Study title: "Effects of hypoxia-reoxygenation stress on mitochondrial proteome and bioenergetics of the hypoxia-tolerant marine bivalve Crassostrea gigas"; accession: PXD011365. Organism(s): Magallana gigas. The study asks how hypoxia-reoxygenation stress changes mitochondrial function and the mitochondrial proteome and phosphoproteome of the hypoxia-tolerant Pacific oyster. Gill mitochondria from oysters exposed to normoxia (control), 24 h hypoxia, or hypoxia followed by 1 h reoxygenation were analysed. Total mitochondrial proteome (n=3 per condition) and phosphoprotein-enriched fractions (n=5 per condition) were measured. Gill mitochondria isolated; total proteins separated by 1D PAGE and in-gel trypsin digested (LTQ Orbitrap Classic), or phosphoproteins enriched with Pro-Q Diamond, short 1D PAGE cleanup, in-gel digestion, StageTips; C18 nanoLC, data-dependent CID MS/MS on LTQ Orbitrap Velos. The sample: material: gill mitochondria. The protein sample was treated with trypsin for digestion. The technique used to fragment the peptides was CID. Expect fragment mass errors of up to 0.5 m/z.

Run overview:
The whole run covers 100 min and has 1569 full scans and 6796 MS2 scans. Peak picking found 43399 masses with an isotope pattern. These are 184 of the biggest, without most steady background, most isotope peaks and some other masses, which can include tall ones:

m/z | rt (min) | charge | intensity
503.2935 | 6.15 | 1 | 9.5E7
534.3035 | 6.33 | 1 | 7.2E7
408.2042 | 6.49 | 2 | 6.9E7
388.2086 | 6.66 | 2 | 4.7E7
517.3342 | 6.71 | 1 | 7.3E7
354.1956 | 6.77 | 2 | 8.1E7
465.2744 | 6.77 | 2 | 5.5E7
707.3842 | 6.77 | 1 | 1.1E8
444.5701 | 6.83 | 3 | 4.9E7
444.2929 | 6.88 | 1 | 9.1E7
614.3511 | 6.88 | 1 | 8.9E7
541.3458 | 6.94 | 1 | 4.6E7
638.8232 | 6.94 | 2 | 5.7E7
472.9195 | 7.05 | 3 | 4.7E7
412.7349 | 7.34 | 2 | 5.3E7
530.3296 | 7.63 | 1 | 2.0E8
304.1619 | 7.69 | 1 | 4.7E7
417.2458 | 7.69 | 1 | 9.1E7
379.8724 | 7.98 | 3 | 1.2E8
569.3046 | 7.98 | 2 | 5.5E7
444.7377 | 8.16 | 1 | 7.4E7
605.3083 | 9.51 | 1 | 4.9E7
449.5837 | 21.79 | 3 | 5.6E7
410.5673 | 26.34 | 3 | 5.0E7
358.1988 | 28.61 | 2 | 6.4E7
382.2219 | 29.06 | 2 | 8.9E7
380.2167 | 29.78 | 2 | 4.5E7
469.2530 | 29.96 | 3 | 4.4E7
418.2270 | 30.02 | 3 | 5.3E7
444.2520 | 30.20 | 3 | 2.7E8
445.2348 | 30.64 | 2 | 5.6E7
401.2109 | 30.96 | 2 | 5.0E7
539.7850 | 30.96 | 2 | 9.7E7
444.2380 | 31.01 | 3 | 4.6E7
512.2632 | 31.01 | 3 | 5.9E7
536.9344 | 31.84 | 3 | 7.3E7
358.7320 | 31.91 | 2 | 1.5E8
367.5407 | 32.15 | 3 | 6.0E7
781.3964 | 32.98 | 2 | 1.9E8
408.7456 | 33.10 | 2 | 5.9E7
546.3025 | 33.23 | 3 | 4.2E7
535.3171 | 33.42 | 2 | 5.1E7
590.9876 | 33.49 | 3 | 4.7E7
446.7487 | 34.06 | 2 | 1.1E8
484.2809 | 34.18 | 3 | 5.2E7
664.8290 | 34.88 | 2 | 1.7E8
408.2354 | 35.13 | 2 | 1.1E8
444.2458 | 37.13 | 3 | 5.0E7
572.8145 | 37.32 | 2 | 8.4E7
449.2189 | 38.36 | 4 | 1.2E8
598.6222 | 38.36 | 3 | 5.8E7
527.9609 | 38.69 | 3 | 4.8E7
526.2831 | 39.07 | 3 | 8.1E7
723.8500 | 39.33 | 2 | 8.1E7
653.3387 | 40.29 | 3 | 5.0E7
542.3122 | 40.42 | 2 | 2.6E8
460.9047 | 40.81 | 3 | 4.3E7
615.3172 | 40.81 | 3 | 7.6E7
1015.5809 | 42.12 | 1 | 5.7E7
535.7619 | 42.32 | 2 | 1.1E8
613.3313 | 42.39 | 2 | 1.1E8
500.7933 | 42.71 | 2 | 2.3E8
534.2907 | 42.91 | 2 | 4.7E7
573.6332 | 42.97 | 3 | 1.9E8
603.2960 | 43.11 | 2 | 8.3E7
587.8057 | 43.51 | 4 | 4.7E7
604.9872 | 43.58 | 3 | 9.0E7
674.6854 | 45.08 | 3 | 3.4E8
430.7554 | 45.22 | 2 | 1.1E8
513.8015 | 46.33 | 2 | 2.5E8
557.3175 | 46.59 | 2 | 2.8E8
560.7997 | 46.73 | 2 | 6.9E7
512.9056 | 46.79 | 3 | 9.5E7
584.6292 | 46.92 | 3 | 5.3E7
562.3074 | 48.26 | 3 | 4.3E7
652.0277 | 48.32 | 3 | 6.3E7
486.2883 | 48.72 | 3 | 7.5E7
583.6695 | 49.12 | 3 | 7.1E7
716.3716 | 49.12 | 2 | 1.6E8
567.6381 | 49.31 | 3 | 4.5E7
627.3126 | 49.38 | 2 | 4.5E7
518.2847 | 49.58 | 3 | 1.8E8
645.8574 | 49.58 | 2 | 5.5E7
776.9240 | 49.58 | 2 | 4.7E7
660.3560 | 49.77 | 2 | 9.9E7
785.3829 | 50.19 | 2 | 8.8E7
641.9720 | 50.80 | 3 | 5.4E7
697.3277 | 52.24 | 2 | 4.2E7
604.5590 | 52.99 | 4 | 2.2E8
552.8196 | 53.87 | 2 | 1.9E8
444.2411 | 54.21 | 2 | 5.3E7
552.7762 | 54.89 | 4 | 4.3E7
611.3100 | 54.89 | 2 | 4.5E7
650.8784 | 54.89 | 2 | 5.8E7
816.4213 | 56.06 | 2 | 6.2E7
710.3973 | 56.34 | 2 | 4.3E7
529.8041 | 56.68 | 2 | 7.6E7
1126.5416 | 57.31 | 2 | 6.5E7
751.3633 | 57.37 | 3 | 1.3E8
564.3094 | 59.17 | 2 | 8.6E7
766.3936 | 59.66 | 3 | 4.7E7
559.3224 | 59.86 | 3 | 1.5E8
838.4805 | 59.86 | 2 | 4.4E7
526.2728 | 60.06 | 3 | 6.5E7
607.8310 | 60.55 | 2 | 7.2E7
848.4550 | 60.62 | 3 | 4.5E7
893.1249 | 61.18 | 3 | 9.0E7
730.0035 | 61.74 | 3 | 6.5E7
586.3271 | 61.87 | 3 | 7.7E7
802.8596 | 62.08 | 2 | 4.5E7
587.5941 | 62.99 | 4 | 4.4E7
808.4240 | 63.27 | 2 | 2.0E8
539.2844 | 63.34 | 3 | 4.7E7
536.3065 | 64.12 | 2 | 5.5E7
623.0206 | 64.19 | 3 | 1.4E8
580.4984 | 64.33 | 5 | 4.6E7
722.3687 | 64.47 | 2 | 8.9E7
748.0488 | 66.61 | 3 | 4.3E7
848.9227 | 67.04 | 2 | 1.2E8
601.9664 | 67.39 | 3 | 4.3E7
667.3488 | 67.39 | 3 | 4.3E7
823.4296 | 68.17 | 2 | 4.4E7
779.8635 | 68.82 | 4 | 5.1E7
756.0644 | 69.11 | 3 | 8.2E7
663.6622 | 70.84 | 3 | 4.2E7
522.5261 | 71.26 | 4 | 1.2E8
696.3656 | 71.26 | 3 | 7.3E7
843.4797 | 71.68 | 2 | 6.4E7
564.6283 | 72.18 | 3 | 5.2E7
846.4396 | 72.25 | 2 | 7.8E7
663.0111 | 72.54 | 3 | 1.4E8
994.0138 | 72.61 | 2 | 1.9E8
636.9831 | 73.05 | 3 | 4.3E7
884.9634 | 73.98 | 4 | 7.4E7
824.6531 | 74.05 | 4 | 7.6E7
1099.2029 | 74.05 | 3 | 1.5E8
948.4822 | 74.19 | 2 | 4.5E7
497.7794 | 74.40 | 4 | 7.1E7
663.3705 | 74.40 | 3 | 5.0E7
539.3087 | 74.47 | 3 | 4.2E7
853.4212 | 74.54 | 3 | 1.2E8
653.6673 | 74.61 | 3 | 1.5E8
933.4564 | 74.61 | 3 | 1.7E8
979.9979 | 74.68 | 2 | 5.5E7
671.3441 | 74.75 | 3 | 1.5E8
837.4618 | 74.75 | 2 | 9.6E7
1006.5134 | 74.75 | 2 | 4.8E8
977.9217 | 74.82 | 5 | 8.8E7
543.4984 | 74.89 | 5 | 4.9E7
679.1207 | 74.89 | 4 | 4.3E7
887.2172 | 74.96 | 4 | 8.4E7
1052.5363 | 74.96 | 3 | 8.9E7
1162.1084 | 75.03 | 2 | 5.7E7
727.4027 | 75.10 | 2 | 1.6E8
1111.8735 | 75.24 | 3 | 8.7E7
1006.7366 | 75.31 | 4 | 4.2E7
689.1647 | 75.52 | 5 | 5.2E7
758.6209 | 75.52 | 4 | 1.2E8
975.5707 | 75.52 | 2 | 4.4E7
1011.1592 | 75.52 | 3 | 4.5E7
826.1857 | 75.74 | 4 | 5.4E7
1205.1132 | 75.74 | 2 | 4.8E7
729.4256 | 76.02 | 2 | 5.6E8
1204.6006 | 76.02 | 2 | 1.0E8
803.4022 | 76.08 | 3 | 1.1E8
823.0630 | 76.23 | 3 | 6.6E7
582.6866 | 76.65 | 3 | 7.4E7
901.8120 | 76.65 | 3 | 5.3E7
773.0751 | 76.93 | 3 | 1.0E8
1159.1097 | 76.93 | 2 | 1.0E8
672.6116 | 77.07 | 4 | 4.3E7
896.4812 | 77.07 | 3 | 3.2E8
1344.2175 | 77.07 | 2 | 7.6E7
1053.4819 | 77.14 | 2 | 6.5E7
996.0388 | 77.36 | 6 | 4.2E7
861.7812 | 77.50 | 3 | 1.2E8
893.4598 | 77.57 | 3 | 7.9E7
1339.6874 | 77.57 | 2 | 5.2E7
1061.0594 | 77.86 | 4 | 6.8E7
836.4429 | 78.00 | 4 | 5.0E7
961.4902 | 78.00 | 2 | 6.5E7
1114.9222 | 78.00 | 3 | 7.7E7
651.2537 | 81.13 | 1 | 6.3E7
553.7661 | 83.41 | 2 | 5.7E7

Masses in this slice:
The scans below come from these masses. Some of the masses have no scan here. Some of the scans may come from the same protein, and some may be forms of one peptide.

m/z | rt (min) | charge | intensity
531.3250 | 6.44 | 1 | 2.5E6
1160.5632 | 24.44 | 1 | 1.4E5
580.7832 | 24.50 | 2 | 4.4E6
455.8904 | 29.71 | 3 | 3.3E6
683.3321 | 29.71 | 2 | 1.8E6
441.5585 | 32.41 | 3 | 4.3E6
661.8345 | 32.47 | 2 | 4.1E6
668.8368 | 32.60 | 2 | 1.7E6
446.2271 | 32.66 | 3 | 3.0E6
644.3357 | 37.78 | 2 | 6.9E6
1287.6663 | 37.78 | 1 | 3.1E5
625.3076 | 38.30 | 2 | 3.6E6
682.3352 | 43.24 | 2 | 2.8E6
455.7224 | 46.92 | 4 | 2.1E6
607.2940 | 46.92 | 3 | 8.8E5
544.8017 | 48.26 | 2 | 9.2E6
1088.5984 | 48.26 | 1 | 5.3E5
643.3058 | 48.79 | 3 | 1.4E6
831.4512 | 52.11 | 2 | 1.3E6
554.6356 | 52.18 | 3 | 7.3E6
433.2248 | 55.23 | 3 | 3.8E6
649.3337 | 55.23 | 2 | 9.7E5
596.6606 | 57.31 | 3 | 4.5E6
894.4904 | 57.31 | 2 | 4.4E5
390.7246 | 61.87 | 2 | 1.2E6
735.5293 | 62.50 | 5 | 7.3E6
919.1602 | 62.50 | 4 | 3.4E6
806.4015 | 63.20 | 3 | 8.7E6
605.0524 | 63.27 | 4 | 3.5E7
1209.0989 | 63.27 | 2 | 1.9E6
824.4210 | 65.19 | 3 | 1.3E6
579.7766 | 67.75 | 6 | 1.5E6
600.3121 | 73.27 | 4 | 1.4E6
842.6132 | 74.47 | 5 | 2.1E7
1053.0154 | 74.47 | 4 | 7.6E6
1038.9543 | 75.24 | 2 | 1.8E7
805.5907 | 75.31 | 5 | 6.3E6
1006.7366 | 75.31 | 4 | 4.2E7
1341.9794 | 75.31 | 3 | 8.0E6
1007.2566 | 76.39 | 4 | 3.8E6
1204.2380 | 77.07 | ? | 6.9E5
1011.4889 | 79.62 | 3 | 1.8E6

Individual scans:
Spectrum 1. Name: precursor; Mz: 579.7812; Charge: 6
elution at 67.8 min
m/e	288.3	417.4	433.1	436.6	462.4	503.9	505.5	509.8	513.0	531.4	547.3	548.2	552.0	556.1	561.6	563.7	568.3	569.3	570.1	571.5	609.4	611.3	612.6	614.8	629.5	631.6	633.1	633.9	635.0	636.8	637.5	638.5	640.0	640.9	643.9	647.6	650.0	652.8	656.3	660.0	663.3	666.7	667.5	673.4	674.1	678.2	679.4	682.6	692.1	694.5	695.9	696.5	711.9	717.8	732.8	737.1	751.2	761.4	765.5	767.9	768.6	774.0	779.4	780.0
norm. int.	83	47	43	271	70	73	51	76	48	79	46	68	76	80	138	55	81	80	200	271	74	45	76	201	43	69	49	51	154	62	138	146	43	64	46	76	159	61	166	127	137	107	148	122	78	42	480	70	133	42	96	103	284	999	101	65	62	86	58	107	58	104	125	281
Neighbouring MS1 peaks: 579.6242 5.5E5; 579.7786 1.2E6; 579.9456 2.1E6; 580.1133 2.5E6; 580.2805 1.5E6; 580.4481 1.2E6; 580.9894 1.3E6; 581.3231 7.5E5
Proposed sequence: unknown

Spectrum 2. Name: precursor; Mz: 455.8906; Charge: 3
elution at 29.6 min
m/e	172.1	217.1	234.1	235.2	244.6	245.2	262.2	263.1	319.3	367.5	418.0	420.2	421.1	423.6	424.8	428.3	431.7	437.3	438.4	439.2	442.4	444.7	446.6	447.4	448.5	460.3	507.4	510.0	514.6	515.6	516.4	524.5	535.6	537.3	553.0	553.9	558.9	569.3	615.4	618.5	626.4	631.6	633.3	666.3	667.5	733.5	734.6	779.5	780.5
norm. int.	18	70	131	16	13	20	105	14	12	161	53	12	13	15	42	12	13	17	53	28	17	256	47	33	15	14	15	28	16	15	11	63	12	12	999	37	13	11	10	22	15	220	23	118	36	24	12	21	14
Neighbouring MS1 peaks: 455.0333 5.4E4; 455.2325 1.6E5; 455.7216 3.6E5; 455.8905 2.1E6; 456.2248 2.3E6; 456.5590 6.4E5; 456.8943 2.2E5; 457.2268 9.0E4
Proposed sequence: NFGQADPEFGRK (99%)
Assigned peaks:
733.5,y(6)
367.5,y(6)^2
424.8,y(7)^2
524.5,y(9)^2
553.0,y(10)^2
418.0,y(11)^3
262.2,b(2)
447.4,b(4)
633.3,b(6)
234.1,a(2)
734.6,y(6) M+1

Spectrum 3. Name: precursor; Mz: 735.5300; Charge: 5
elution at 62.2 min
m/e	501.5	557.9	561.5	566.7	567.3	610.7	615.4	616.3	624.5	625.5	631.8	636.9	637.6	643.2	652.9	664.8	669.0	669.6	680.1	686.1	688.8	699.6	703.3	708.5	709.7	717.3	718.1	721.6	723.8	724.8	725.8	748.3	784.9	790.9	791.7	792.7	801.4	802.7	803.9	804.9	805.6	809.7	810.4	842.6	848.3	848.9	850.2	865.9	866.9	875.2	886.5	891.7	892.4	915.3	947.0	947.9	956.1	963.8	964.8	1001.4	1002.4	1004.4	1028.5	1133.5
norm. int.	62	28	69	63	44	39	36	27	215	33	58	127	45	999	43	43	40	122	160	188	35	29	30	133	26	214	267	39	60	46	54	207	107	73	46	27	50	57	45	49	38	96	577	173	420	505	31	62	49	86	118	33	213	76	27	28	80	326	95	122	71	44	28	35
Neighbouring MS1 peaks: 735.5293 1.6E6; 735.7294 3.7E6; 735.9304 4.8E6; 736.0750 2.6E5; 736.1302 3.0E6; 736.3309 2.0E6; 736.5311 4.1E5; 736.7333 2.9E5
Proposed sequence: KPDDWDDEMDGEWEPPQIDNPEYKGEWKPK (90%)
Assigned peaks:
963.8,y(16)^2
643.2,y(16)^3
848.3,y(21)^3
1001.4,b(8)
624.5,b(10)^2
717.3,b(12)^2
810.4,b(13)^2
875.2,b(14)^2
1002.4,b(8) M+1

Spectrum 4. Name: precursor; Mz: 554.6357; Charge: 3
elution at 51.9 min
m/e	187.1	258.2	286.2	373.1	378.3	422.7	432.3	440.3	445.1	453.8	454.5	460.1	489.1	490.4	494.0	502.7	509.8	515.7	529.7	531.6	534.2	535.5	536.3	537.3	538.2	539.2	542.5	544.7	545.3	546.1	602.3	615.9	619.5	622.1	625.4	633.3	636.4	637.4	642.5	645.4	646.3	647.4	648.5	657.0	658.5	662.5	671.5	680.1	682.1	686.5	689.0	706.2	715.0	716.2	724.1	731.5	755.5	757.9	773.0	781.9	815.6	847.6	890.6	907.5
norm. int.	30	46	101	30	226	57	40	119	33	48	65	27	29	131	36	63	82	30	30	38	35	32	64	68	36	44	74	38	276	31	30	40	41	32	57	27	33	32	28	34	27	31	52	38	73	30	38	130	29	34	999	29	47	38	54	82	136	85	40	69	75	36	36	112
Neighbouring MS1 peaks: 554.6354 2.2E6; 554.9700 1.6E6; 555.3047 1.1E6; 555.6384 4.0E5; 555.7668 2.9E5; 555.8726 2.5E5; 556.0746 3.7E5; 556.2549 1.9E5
Proposed sequence: VWSQKDYPLIEVGK (99%)
Assigned peaks:
432.3,y(4)
545.3,y(5)
658.5,y(6)
755.5,y(7)
378.3,y(7)^2
645.4,y(11)^2
689.0,y(12)^2
781.9,y(13)^2
286.2,b(2)
907.5,b(7)
502.7,b(8)^2
615.9,b(10)^2
680.1,y(12)-H2O^2
258.2,a(2)
546.1,y(5) M+1

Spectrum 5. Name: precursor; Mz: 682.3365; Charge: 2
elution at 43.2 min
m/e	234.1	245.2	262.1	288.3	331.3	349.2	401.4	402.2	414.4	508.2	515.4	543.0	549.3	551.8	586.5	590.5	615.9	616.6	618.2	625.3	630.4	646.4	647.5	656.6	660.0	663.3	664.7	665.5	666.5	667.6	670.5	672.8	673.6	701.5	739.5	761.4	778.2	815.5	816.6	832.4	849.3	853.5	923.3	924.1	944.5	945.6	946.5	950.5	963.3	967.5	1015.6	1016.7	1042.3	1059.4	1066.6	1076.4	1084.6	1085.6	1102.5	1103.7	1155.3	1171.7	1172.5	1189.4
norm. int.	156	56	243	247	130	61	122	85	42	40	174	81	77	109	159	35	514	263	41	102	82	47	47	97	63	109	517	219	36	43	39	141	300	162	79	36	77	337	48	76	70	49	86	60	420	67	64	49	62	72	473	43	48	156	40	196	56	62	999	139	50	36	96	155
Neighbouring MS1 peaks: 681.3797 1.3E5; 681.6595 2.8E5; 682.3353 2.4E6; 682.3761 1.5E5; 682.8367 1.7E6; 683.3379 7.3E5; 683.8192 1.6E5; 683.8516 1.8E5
Proposed sequence: NFSAENDANILR (99%)
Assigned peaks:
288.3,y(2)
401.4,y(3)
515.4,y(4)
586.5,y(5)
701.5,y(6)
815.5,y(7)
944.5,y(8)
1015.6,y(9)
1102.5,y(10)
551.8,y(10)^2
625.3,y(11)^2
262.1,b(2)
349.2,b(3)
549.3,b(5)
663.3,b(6)
778.2,b(7)
849.3,b(8)
963.3,b(9)
1076.4,b(10)
1189.4,b(11)
1084.6,y(10)-H2O
1085.6,y(10)-NH3
543.0,y(10)-H2O^2
616.6,y(11)-H2O^2
245.2,b(2)-NH3
331.3,b(3)-H2O
646.4,b(6)-NH3
761.4,b(7)-NH3
832.4,b(8)-NH3
1059.4,b(10)-NH3
1171.7,b(11)-H2O
1172.5,b(11)-NH3
234.1,a(2)
673.6,precursor-H2O^2
816.6,y(7) M+1
945.6,y(8) M+1
1016.7,y(9) M+1
1103.7,y(10) M+1

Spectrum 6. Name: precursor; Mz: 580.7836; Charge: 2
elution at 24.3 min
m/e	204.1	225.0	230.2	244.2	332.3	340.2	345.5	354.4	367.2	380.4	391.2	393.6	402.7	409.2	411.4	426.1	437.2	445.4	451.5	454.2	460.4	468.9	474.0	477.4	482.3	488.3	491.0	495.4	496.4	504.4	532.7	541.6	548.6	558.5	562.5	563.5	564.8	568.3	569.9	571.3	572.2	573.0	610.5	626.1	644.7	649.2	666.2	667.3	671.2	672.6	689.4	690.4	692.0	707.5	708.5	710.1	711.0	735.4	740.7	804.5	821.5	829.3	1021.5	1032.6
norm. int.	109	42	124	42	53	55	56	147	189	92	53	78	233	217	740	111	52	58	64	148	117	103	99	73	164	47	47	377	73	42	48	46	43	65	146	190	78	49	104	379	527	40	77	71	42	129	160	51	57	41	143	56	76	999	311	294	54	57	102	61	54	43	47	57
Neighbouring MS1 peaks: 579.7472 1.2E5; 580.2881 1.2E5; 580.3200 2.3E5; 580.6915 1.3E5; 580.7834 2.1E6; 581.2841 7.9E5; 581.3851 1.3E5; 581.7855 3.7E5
Proposed sequence: (-17.03)-QIDNPDYKGK (99%)
Assigned peaks:
204.1,y(2)
332.3,y(3)
495.4,y(4)
610.5,y(5)
707.5,y(6)
354.4,y(6)^2
821.5,y(7)
411.4,y(7)^2
468.9,y(8)^2
225.0,b(2)
340.2,b(3)
454.2,b(4)
666.2,b(6)
829.3,b(7)
689.4,y(6)-H2O
1032.6,y(9)-NH3
437.2,b(4)-NH3
649.2,b(6)-NH3
426.1,a(4)
572.2,precursor-H2O^2
496.4,y(4) M+1
667.3,b(6) M+1
708.5,y(6) M+1

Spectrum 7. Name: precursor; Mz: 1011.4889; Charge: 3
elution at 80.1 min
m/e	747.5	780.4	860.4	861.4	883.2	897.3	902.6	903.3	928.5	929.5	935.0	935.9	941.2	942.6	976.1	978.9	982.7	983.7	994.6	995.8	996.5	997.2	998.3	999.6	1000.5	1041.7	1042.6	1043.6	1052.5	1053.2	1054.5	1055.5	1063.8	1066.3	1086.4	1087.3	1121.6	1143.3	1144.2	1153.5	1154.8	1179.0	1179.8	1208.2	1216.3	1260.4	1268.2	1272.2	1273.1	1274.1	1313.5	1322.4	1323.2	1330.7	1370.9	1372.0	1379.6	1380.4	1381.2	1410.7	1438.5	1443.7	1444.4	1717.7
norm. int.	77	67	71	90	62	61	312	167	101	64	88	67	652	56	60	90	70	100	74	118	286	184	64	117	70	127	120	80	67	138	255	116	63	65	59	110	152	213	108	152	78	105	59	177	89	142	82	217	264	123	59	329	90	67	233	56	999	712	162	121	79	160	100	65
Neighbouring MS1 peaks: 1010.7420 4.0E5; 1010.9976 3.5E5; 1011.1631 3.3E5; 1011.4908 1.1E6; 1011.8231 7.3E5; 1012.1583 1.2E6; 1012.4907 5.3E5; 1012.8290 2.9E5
Proposed sequence: unknown

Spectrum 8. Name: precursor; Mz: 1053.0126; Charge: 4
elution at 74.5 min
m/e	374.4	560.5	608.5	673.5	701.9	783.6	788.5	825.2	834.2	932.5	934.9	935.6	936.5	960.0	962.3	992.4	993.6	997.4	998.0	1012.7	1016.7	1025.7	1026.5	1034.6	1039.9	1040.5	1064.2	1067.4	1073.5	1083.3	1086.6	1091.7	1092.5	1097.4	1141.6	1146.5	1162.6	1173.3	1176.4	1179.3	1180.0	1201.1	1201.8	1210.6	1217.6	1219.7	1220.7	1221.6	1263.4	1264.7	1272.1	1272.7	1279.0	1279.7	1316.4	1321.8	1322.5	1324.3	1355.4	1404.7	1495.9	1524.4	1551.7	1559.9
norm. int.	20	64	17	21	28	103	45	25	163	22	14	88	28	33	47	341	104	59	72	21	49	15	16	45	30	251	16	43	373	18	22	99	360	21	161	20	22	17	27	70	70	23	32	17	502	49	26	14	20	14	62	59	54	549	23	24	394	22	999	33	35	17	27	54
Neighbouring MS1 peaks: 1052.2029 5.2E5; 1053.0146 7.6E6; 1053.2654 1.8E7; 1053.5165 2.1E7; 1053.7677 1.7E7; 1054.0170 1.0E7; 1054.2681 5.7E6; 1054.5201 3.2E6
Proposed sequence: GKWVHPEIDNPEYTPDSNLYKYDDIGAVGFDLWQVK (99%)
Assigned peaks:
560.5,y(4)
673.5,y(5)
788.5,y(6)
935.6,y(7)
992.4,y(8)
1091.7,y(9)
1162.6,y(10)
1219.7,y(11)
1272.1,y(22)^2
701.9,b(12)^2
783.6,b(13)^2
834.2,b(14)^2
1097.4,b(19)^2
1324.3,b(22)^2
1495.9,b(25)^2
1559.9,b(27)^2
1073.5,b(28)^3
1092.5,b(29)^3
1141.6,b(30)^3
1217.6,b(32)^3
1279.7,b(33)^3
1355.4,b(35)^3
1201.8,y(11)-H2O
1040.5,b(18)^2 or b(27)^3
936.5,y(7) M+1
993.6,y(8) M+1
1220.7,y(11) M+1

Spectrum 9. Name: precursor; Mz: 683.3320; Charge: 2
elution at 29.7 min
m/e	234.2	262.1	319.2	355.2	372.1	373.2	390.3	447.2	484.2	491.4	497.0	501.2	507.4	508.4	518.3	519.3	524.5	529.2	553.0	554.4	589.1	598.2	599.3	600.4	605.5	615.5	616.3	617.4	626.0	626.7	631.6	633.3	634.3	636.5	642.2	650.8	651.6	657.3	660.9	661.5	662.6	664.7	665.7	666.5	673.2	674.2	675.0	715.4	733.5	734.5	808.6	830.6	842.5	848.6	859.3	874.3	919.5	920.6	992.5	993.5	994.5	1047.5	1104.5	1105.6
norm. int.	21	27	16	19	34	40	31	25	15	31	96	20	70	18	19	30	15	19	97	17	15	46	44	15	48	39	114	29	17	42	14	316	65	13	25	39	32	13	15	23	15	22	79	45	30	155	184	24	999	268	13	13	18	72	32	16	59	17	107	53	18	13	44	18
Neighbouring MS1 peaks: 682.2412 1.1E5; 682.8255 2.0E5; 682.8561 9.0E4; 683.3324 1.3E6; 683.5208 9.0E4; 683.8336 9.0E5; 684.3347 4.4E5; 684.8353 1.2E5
Same neutral mass as scan 2, in a different charge state and at about the same time. The peaks in common include scan 2's b(2), b(4), b(6), y(6) and y(10)^2.
Proposed sequence: NFGQADPEFGRK (99%)
Assigned peaks:
507.4,y(4)
733.5,y(6)
848.6,y(7)
919.5,y(8)
1104.5,y(10)
553.0,y(10)^2
262.1,b(2)
447.2,b(4)
633.3,b(6)
859.3,b(8)
715.4,y(6)-H2O
501.2,b(5)-NH3
616.3,b(6)-NH3
234.2,a(2)
674.2,precursor-H2O^2
508.4,y(4) M+1
617.4,b(6)-NH3 M+1
634.3,b(6) M+1
734.5,y(6) M+1
920.6,y(8) M+1
1105.6,y(10) M+1

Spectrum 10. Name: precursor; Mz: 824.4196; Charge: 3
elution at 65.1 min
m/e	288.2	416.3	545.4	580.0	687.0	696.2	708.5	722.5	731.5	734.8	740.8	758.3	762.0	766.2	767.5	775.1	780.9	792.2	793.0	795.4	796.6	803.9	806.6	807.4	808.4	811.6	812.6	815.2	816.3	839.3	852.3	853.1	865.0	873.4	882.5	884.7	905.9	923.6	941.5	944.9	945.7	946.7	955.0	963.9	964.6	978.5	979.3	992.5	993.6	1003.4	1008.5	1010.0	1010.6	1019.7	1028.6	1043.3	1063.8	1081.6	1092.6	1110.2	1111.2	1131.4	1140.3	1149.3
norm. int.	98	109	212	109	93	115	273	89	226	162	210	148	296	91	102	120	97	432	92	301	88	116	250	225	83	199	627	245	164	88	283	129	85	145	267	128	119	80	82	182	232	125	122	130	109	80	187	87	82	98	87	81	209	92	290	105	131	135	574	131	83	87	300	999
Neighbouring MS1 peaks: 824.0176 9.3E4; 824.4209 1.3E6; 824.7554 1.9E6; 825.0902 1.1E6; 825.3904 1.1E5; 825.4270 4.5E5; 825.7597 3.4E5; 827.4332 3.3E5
Proposed sequence: KLGTDESTFNALLASQSYEQLR (99%)
Assigned peaks:
288.2,y(2)
416.3,y(3)
545.4,y(4)
708.5,y(5)
795.4,y(6)
923.6,y(7)
1010.6,y(8)
1081.6,y(9)
979.3,y(17)^2
696.2,b(13)^2
775.1,b(15)^2
839.3,b(16)^2
882.5,b(17)^2
1028.6,b(19)^2
1092.6,b(20)^2
1149.3,b(21)^2
1140.3,b(21)-H2O^2
731.5,b(7) or b(14)^2

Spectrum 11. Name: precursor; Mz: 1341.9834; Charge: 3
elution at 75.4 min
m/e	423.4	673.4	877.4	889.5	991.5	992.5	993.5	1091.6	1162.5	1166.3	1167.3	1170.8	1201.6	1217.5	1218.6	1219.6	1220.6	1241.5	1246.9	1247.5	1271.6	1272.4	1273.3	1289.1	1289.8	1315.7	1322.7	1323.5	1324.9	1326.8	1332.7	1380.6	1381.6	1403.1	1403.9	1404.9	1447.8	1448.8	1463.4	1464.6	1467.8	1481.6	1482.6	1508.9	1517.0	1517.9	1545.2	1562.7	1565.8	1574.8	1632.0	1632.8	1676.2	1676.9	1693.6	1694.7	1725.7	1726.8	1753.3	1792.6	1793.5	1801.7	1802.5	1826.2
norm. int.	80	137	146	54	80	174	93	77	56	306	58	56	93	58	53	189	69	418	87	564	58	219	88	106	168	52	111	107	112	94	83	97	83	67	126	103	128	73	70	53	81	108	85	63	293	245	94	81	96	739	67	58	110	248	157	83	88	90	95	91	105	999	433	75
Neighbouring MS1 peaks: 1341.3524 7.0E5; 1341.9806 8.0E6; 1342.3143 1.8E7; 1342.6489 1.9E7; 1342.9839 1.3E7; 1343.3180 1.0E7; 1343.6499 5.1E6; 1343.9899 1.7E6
Against scan 8, this peptide measures about 185.09 Da lighter. Recurring here: scan 8's y(5), y(8), y(9), y(10), y(11) and y(22)^2. Moved by the same mass, divided by the ion's charge: scan 8's b(25)^2 to 1403.1 (b(23)^2 here).
Proposed sequence: WVHPEIDNPEYTPDSNLYKYDDIGAVGFDLWQVK (99%)
Assigned peaks:
673.4,y(5)
992.5,y(8)
1091.6,y(9)
1162.5,y(10)
1219.6,y(11)
1332.7,y(12)
1447.8,y(13)
1562.7,y(14)
1166.3,y(20)^2
1272.4,y(22)^2
1322.7,y(23)^2
1632.0,y(28)^2
1801.7,y(31)^2
1246.9,y(32)^3
423.4,b(3)
877.4,b(7)
991.5,b(8)
1217.5,b(10)
1380.6,b(11)
1481.6,b(12)
1693.6,b(14)
1289.1,b(21)^2
1403.1,b(23)^2
1545.2,b(27)^2
1676.2,b(29)^2
1826.2,b(31)^2
1315.7,y(12)-NH3
1201.6,y(11)-H2O or y(31)^3
1517.0,b(26)^2 or y(26)^2
993.5,y(8) M+1
1218.6,b(10) M+1
1220.6,y(11) M+1
1381.6,b(11) M+1
1448.8,y(13) M+1
1482.6,b(12) M+1
1694.7,b(14) M+1

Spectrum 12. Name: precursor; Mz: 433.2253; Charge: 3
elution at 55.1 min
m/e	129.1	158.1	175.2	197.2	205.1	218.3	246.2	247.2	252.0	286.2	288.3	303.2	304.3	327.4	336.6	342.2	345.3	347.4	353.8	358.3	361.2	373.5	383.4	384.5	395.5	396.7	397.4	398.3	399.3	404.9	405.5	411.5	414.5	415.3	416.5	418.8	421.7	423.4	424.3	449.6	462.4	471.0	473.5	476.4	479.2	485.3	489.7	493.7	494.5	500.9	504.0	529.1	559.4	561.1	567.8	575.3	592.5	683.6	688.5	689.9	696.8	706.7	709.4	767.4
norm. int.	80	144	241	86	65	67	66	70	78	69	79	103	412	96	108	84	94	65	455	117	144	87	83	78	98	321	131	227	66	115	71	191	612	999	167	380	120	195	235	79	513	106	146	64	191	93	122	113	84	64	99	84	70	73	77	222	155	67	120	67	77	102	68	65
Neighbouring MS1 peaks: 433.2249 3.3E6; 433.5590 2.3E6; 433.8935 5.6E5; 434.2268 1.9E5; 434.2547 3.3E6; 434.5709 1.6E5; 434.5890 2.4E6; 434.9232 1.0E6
Proposed sequence: YKWNPFDVTK (95%)
Assigned peaks:
347.4,y(3)
462.4,y(4)
353.8,y(6)^2
504.0,y(8)^2
418.8,b(6)^2
476.4,b(7)^2
129.1,y(1)-H2O
575.3,b(4)-NH3

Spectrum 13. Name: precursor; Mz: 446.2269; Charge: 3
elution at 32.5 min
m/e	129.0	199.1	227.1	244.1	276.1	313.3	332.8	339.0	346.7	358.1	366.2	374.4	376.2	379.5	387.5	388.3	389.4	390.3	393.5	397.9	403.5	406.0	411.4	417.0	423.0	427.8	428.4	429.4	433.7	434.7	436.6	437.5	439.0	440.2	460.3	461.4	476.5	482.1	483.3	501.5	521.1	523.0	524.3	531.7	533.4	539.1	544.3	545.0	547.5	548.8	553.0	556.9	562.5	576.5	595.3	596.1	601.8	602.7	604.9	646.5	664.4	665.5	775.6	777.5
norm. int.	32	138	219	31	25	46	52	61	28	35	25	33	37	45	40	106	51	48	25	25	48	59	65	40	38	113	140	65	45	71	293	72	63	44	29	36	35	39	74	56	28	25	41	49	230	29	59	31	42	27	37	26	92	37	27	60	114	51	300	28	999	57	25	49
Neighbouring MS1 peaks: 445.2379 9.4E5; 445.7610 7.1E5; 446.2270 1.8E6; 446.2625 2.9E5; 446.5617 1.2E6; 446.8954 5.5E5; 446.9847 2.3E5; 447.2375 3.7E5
Proposed sequence: GADQGKFAWTAGK (99%)
Assigned peaks:
376.2,y(4)
562.5,y(5)
604.9,y(11)^2
244.1,b(3)
388.3,b(8)^2
227.1,b(3)-NH3

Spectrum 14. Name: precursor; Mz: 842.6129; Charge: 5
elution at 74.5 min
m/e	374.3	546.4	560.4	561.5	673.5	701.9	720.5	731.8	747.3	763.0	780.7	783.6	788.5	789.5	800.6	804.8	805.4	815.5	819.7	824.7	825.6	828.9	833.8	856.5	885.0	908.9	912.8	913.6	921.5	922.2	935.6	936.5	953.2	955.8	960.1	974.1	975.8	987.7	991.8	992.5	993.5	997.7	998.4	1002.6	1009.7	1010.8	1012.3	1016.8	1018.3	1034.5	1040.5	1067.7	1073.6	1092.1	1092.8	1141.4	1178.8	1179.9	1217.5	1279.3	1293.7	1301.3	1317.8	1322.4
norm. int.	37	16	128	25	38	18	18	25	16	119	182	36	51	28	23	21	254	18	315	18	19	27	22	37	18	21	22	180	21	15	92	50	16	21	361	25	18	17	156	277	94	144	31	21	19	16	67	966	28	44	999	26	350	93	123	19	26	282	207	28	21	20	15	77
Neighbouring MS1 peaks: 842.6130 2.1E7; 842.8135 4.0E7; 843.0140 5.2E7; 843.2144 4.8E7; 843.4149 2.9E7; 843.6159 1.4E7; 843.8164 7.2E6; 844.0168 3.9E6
The same neutral mass as scan 8, in a different charge state and at about the same time. The peaks in common include scan 8's b(13)^2, b(32)^3, y(4), y(5), y(6), y(7) and y(8).
Proposed sequence: GKWVHPEIDNPEYTPDSNLYKYDDIGAVGFDLWQVK (99%)
Assigned peaks:
374.3,y(3)
560.4,y(4)
673.5,y(5)
788.5,y(6)
935.6,y(7)
992.5,y(8)
783.6,b(13)^2
1040.5,b(18)^2
1178.8,b(20)^2
960.1,b(24)^3
997.7,b(25)^3
1016.8,b(26)^3
1179.9,b(31)^3
1217.5,b(32)^3
991.8,b(25)-H2O^3 or b(25)-NH3^3
1073.6,b(28)^3 or y(9)-H2O
561.5,y(4) M+1
789.5,y(6) M+1
936.5,y(7) M+1
993.5,y(8) M+1

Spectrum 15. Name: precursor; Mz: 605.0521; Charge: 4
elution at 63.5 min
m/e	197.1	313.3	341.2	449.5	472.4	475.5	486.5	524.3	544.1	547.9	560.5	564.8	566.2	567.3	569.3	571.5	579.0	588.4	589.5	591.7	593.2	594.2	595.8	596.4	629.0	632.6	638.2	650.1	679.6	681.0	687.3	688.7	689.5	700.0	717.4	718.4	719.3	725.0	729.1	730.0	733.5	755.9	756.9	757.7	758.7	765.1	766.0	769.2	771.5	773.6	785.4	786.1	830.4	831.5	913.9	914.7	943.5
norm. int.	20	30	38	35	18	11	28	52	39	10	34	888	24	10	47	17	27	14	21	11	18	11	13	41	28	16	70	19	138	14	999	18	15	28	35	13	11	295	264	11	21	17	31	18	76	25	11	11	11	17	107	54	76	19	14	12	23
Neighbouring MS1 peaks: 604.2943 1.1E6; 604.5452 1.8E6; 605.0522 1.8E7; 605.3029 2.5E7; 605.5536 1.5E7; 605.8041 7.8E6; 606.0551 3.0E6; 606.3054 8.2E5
Proposed sequence: SGTIFDNILVTDDEKHAEEVGK (99%)
Assigned peaks:
629.0,y(11)^2
679.6,y(12)^2
729.1,y(13)^2
785.4,y(14)^2
725.0,y(19)^3
341.2,b(4)-H2O
717.4,b(7)-H2O
830.4,b(8)-H2O
943.5,b(9)-H2O
687.3,y(18)^3 or b(13)-H2O^2
718.4,b(7)-H2O M+1
831.5,b(8)-H2O M+1

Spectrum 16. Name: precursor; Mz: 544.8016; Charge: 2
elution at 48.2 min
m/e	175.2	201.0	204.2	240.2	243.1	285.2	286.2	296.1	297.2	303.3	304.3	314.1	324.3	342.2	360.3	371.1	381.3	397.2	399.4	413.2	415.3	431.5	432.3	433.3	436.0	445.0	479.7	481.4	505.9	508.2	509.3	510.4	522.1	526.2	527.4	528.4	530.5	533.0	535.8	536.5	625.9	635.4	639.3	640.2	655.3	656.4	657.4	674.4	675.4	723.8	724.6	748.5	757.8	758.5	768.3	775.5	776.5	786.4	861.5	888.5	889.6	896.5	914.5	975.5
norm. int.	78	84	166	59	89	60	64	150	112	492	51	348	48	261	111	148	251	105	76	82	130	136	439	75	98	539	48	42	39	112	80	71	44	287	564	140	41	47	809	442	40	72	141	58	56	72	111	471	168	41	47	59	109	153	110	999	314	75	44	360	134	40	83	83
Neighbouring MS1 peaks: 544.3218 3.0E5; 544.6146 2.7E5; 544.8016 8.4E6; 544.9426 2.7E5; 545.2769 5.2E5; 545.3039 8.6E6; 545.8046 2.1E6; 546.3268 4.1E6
Proposed sequence: LSITELEQR (99%)
Assigned peaks:
175.2,y(1)
303.3,y(2)
432.3,y(3)
674.4,y(5)
775.5,y(6)
888.5,y(7)
445.0,y(7)^2
975.5,y(8)
314.1,b(3)
415.3,b(4)
786.4,b(7)
914.5,b(8)
285.2,y(2)-H2O
656.4,y(5)-H2O
436.0,y(7)-H2O^2
397.2,b(4)-H2O
896.5,b(8)-H2O
657.4,b(6) or y(5)-NH3
758.5,y(6)-NH3 or a(7)
535.8,precursor-H2O^2
433.3,y(3) M+1
675.4,y(5) M+1
776.5,y(6) M+1
889.6,y(7) M+1

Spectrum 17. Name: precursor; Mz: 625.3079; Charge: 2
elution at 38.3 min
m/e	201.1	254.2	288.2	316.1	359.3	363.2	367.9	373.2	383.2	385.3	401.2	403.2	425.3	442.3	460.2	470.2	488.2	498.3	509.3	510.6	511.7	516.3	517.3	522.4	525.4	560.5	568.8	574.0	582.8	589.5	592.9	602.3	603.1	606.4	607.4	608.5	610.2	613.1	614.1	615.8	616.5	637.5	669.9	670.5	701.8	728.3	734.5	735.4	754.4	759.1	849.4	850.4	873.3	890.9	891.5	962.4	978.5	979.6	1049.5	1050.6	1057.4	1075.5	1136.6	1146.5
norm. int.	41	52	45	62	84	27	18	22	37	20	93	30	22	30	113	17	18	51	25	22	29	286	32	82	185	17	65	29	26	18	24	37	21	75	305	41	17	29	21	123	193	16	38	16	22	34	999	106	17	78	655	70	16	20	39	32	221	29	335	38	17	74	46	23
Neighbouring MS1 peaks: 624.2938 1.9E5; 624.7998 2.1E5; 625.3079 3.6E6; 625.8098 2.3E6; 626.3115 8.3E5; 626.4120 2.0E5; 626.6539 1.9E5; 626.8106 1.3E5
Proposed sequence: LSAEDPDYAIR (99%)
Assigned peaks:
288.2,y(2)
359.3,y(3)
522.4,y(4)
734.5,y(6)
849.4,y(7)
425.3,y(7)^2
978.5,y(8)
1049.5,y(9)
525.4,y(9)^2
1136.6,y(10)
568.8,y(10)^2
201.1,b(2)
401.2,b(4)
516.3,b(5)
728.3,b(7)
891.5,b(8)
962.4,b(9)
1075.5,b(10)
254.2,b(3)-H2O
383.2,b(4)-H2O
498.3,b(5)-H2O
373.2,a(4)
616.5,precursor-H2O^2
517.3,b(5) M+1
735.4,y(6) M+1
850.4,y(7) M+1
979.6,y(8) M+1
1050.6,y(9) M+1

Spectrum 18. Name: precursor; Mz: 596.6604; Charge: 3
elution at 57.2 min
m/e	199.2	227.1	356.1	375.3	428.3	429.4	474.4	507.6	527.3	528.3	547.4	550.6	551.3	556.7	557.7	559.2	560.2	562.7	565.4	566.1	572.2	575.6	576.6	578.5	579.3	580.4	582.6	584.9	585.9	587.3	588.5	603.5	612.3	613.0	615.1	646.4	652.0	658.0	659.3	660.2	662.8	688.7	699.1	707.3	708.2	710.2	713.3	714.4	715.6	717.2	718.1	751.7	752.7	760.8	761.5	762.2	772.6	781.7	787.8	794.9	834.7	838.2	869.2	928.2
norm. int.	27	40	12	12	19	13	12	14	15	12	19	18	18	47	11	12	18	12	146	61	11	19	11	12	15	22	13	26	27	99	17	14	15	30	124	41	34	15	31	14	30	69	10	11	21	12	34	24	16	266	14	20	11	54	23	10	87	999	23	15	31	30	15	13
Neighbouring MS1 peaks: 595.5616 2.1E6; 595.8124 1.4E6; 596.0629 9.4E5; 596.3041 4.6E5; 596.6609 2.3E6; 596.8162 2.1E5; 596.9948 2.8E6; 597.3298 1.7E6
Proposed sequence: LLEGFVPDRDATVVTR (99%)
Assigned peaks:
646.4,y(6)
761.5,y(7)
565.4,y(10)^2
615.1,y(11)^2
688.7,y(12)^2
717.2,y(13)^2
781.7,y(14)^2
838.2,y(15)^2
227.1,b(2)
659.3,b(6)
772.6,y(14)-H2O^2
199.2,a(2)
660.2,b(6) M+1

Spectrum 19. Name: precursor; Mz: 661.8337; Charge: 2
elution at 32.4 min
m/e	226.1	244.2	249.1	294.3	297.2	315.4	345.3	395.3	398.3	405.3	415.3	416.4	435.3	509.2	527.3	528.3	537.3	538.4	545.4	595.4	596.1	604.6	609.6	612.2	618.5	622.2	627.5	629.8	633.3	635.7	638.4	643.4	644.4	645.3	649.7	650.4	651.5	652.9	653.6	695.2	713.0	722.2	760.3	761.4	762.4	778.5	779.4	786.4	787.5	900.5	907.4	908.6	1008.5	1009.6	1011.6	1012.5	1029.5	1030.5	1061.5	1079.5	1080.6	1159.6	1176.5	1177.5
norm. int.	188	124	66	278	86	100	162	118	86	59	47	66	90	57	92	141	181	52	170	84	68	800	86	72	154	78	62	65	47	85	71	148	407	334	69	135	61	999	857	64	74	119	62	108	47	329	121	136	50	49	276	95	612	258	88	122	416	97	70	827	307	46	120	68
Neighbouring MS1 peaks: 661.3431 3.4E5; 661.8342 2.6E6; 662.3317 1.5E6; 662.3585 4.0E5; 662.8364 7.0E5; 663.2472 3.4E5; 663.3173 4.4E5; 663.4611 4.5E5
Proposed sequence: DKATEQLNEFK (99%)
Assigned peaks:
294.3,y(2)
537.3,y(4)
650.4,y(5)
778.5,y(6)
907.4,y(7)
1008.5,y(8)
1079.5,y(9)
604.6,y(10)^2
244.2,b(2)
416.4,b(4)
545.4,b(5)
786.4,b(7)
900.5,b(8)
1029.5,b(9)
1176.5,b(10)
405.3,y(3)-H2O
633.3,y(5)-NH3
761.4,y(6)-NH3
1061.5,y(9)-H2O
595.4,y(10)-H2O^2
226.1,b(2)-H2O
297.2,b(3)-H2O
398.3,b(4)-H2O
527.3,b(5)-H2O
528.3,b(5)-NH3
1011.6,b(9)-H2O
1012.5,b(9)-NH3
1159.6,b(10)-NH3
652.9,precursor-H2O^2
538.4,y(4) M+1
651.5,y(5) M+1
762.4,y(6)-NH3 M+1
779.4,y(6) M+1
787.5,b(7) M+1
908.6,y(7) M+1
1009.6,y(8) M+1
1030.5,b(9) M+1
1080.6,y(9) M+1
1177.5,b(10) M+1

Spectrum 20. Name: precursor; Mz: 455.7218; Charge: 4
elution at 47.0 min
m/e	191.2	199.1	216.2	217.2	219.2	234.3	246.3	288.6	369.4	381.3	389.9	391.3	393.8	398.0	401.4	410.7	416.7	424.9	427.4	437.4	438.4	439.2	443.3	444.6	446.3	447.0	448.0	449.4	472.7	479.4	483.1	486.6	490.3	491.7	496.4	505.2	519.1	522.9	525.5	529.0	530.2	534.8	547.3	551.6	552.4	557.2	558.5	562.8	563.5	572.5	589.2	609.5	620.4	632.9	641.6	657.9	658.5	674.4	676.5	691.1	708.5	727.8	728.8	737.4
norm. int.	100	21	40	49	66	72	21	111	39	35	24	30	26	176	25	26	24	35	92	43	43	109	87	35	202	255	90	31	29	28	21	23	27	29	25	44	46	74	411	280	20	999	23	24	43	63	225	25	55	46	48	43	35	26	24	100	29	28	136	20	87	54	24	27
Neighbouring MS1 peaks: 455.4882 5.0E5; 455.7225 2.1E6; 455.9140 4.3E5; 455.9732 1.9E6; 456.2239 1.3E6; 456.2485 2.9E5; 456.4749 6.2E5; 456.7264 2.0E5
Proposed sequence: FAWTAGKFYGDADKDK (95%)
Assigned peaks:
505.2,y(4)
288.6,y(5)^2
657.9,y(12)^2
439.2,y(12)^3
708.5,y(13)^2
534.8,y(14)^3
219.2,b(2)
446.3,b(8)-H2O^2
191.2,a(2)

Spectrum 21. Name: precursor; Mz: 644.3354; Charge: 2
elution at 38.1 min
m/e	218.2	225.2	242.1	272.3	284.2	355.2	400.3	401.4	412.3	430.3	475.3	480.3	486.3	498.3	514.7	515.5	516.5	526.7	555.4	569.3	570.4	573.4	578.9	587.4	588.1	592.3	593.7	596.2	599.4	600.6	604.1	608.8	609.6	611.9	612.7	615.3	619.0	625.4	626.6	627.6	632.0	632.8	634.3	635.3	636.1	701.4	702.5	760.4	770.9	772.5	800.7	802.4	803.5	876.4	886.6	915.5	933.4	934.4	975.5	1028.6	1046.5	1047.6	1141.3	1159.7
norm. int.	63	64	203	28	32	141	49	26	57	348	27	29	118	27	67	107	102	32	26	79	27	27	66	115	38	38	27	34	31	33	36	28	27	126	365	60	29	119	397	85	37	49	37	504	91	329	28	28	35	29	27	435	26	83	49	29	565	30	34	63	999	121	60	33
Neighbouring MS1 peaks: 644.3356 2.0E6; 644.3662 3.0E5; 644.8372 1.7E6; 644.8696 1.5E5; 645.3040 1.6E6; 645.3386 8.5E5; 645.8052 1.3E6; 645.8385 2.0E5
Proposed sequence: IQIMTPEQAEK (99%)
Assigned peaks:
475.3,y(4)
701.4,y(6)
802.4,y(7)
933.4,y(8)
1046.5,y(9)
242.1,b(2)
355.2,b(3)
486.3,b(4)
587.4,b(5)
915.5,y(8)-H2O
225.2,b(2)-NH3
569.3,b(5)-H2O
635.3,precursor-H2O^2
702.5,y(6) M+1
803.5,y(7) M+1
934.4,y(8) M+1
1047.6,y(9) M+1

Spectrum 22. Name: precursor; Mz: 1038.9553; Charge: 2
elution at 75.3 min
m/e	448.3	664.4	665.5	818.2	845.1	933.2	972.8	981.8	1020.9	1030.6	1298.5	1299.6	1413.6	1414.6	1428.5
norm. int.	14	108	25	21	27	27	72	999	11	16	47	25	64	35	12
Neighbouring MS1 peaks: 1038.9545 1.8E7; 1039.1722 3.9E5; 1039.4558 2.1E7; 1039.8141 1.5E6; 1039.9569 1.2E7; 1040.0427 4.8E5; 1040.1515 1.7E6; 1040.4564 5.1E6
Proposed sequence: DPTEFFREEFDSESWR (90%)
Assigned peaks:
448.3,y(3)
664.4,y(5)
818.2,y(12)^2
933.2,y(14)^2
981.8,y(15)^2
1298.5,b(10)
1413.6,b(11)
665.5,y(5) M+1
1299.6,b(10) M+1
1414.6,b(11) M+1

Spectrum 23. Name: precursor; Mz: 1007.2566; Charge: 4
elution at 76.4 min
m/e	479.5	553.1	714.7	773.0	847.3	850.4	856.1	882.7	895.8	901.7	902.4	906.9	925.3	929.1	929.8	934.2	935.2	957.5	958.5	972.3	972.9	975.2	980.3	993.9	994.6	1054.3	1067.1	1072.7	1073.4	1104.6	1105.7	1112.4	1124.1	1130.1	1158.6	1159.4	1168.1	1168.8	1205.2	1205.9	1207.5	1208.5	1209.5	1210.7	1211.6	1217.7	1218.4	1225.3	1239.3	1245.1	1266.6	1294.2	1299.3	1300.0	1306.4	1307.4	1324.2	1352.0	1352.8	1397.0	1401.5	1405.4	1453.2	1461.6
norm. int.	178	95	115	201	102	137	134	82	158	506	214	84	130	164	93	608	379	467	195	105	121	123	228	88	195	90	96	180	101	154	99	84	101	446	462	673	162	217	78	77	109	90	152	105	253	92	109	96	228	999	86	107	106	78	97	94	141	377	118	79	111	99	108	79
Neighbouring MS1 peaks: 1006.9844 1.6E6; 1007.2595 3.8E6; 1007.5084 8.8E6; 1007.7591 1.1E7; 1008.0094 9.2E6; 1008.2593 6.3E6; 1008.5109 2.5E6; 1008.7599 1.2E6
Proposed sequence: MYTEDGNWDIVGNNTPIFFIRDPILFPSFIHTQK (99%)
Assigned peaks:
957.5,y(8)
1158.6,y(19)^2
1209.5,y(20)^2
1266.6,y(21)^2
882.7,y(22)^3
1352.0,y(23)^2
901.7,y(23)^3
1401.5,y(24)^2
972.3,y(25)^3
1072.7,y(27)^3
1168.1,y(30)^3
1112.4,b(9)
1225.3,b(10)
1300.0,b(22)^2
1405.4,b(24)^2
1461.6,b(25)^2
1306.4,b(11)-H2O
773.0,y(6) or y(19)^3
980.3,b(8)-NH3 or y(16)^2
1104.6,y(9) or y(28)-H2O^3
1217.7,y(10) or b(31)^3
958.5,y(8) M+1

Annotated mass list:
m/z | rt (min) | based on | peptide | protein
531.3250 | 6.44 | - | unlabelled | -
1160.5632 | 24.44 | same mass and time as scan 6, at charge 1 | (-17.03)-QIDNPDYKGK | Calreticulin (A0A8W8KPL5)
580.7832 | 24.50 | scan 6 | (-17.03)-QIDNPDYKGK | Calreticulin (A0A8W8KPL5)
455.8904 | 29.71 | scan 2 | NFGQADPEFGRK | a variant or close relative of Catalase (K1QTD6)
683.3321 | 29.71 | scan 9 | NFGQADPEFGRK | a variant or close relative of Catalase (K1QTD6)
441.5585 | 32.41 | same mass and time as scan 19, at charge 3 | DKATEQLNEFK | Catalase (K1QTD6)
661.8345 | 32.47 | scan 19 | DKATEQLNEFK | Catalase (K1QTD6)
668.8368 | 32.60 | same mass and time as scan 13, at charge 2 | GADQGKFAWTAGK | Calreticulin (A0A8W8KPL5)
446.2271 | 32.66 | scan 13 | GADQGKFAWTAGK | Calreticulin (A0A8W8KPL5)
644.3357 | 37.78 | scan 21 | IQIMTPEQAEK | Catalase (K1QTD6)
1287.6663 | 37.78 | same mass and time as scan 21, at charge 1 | IQIMTPEQAEK | Catalase (K1QTD6)
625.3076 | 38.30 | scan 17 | LSAEDPDYAIR | Catalase (K1QTD6)
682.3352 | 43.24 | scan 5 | NFSAENDANILR | a variant or close relative of Annexin (A0A8W8MLT7)
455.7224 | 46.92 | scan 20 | FAWTAGKFYGDADKDK | Calreticulin (A0A8W8KPL5)
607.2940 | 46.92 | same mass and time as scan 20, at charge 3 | FAWTAGKFYGDADKDK | Calreticulin (A0A8W8KPL5)
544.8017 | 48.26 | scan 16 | LSITELEQR | fatty acid amide hydrolase (A0A8W8MS98)
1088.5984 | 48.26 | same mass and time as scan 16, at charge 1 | LSITELEQR | fatty acid amide hydrolase (A0A8W8MS98)
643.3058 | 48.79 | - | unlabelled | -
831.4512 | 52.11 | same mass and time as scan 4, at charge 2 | VWSQKDYPLIEVGK | Catalase (K1QTD6)
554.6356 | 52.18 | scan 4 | VWSQKDYPLIEVGK | Catalase (K1QTD6)
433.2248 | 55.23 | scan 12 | YKWNPFDVTK | Catalase (K1QTD6)
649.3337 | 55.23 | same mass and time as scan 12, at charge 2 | YKWNPFDVTK | Catalase (K1QTD6)
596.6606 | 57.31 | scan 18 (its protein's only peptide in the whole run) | LLEGFVPDRDATVVTR | Amidase (K1Q2A1) (rests on one peptide)
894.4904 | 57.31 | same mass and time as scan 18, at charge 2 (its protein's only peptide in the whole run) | LLEGFVPDRDATVVTR | Amidase (K1Q2A1) (rests on one peptide)
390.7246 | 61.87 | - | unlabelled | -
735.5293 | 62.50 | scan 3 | KPDDWDDEMDGEWEPPQIDNPEYKGEWKPK | Calreticulin (A0A8W8KPL5)
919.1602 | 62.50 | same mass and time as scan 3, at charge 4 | KPDDWDDEMDGEWEPPQIDNPEYKGEWKPK | Calreticulin (A0A8W8KPL5)
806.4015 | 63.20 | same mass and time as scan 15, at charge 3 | SGTIFDNILVTDDEKHAEEVGK | Calreticulin (A0A8W8KPL5)
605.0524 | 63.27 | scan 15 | SGTIFDNILVTDDEKHAEEVGK | Calreticulin (A0A8W8KPL5)
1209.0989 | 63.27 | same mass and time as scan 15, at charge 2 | SGTIFDNILVTDDEKHAEEVGK | Calreticulin (A0A8W8KPL5)
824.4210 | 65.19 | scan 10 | KLGTDESTFNALLASQSYEQLR | a variant or close relative of Annexin (A0A8W8MLT7)
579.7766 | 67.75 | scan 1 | unlabelled | -
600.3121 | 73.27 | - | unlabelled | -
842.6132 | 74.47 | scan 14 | GKWVHPEIDNPEYTPDSNLYKYDDIGAVGFDLWQVK | Calreticulin (A0A8W8KPL5)
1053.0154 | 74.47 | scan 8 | GKWVHPEIDNPEYTPDSNLYKYDDIGAVGFDLWQVK | Calreticulin (A0A8W8KPL5)
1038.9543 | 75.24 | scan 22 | DPTEFFREEFDSESWR | Calreticulin (A0A8W8KPL5)
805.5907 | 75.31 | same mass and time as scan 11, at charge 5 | WVHPEIDNPEYTPDSNLYKYDDIGAVGFDLWQVK | Calreticulin (A0A8W8KPL5)
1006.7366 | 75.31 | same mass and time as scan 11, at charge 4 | WVHPEIDNPEYTPDSNLYKYDDIGAVGFDLWQVK | Calreticulin (A0A8W8KPL5)
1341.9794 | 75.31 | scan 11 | WVHPEIDNPEYTPDSNLYKYDDIGAVGFDLWQVK | Calreticulin (A0A8W8KPL5)
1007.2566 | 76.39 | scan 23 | MYTEDGNWDIVGNNTPIFFIRDPILFPSFIHTQK | Catalase (K1QTD6)
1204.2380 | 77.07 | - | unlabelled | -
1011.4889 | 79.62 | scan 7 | unlabelled | -

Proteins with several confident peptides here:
- Scans 2, 4, 9, 12, 17, 19, 21 and 23: 7 peptides of Catalase (CGI_10016257, K1QTD6, Magallana gigas) or of its close relatives.
- Scans 3, 6, 8, 11, 13, 14, 15, 20 and 22: 8 peptides of Calreticulin (A0A8W8KPL5, Magallana gigas). These scans cover residues 45-60, 70-91 and 277-372 of its 442 residues.
- Scans 5 and 10: 2 peptides of Annexin (A0A8W8MLT7, Magallana gigas) or of its close relatives.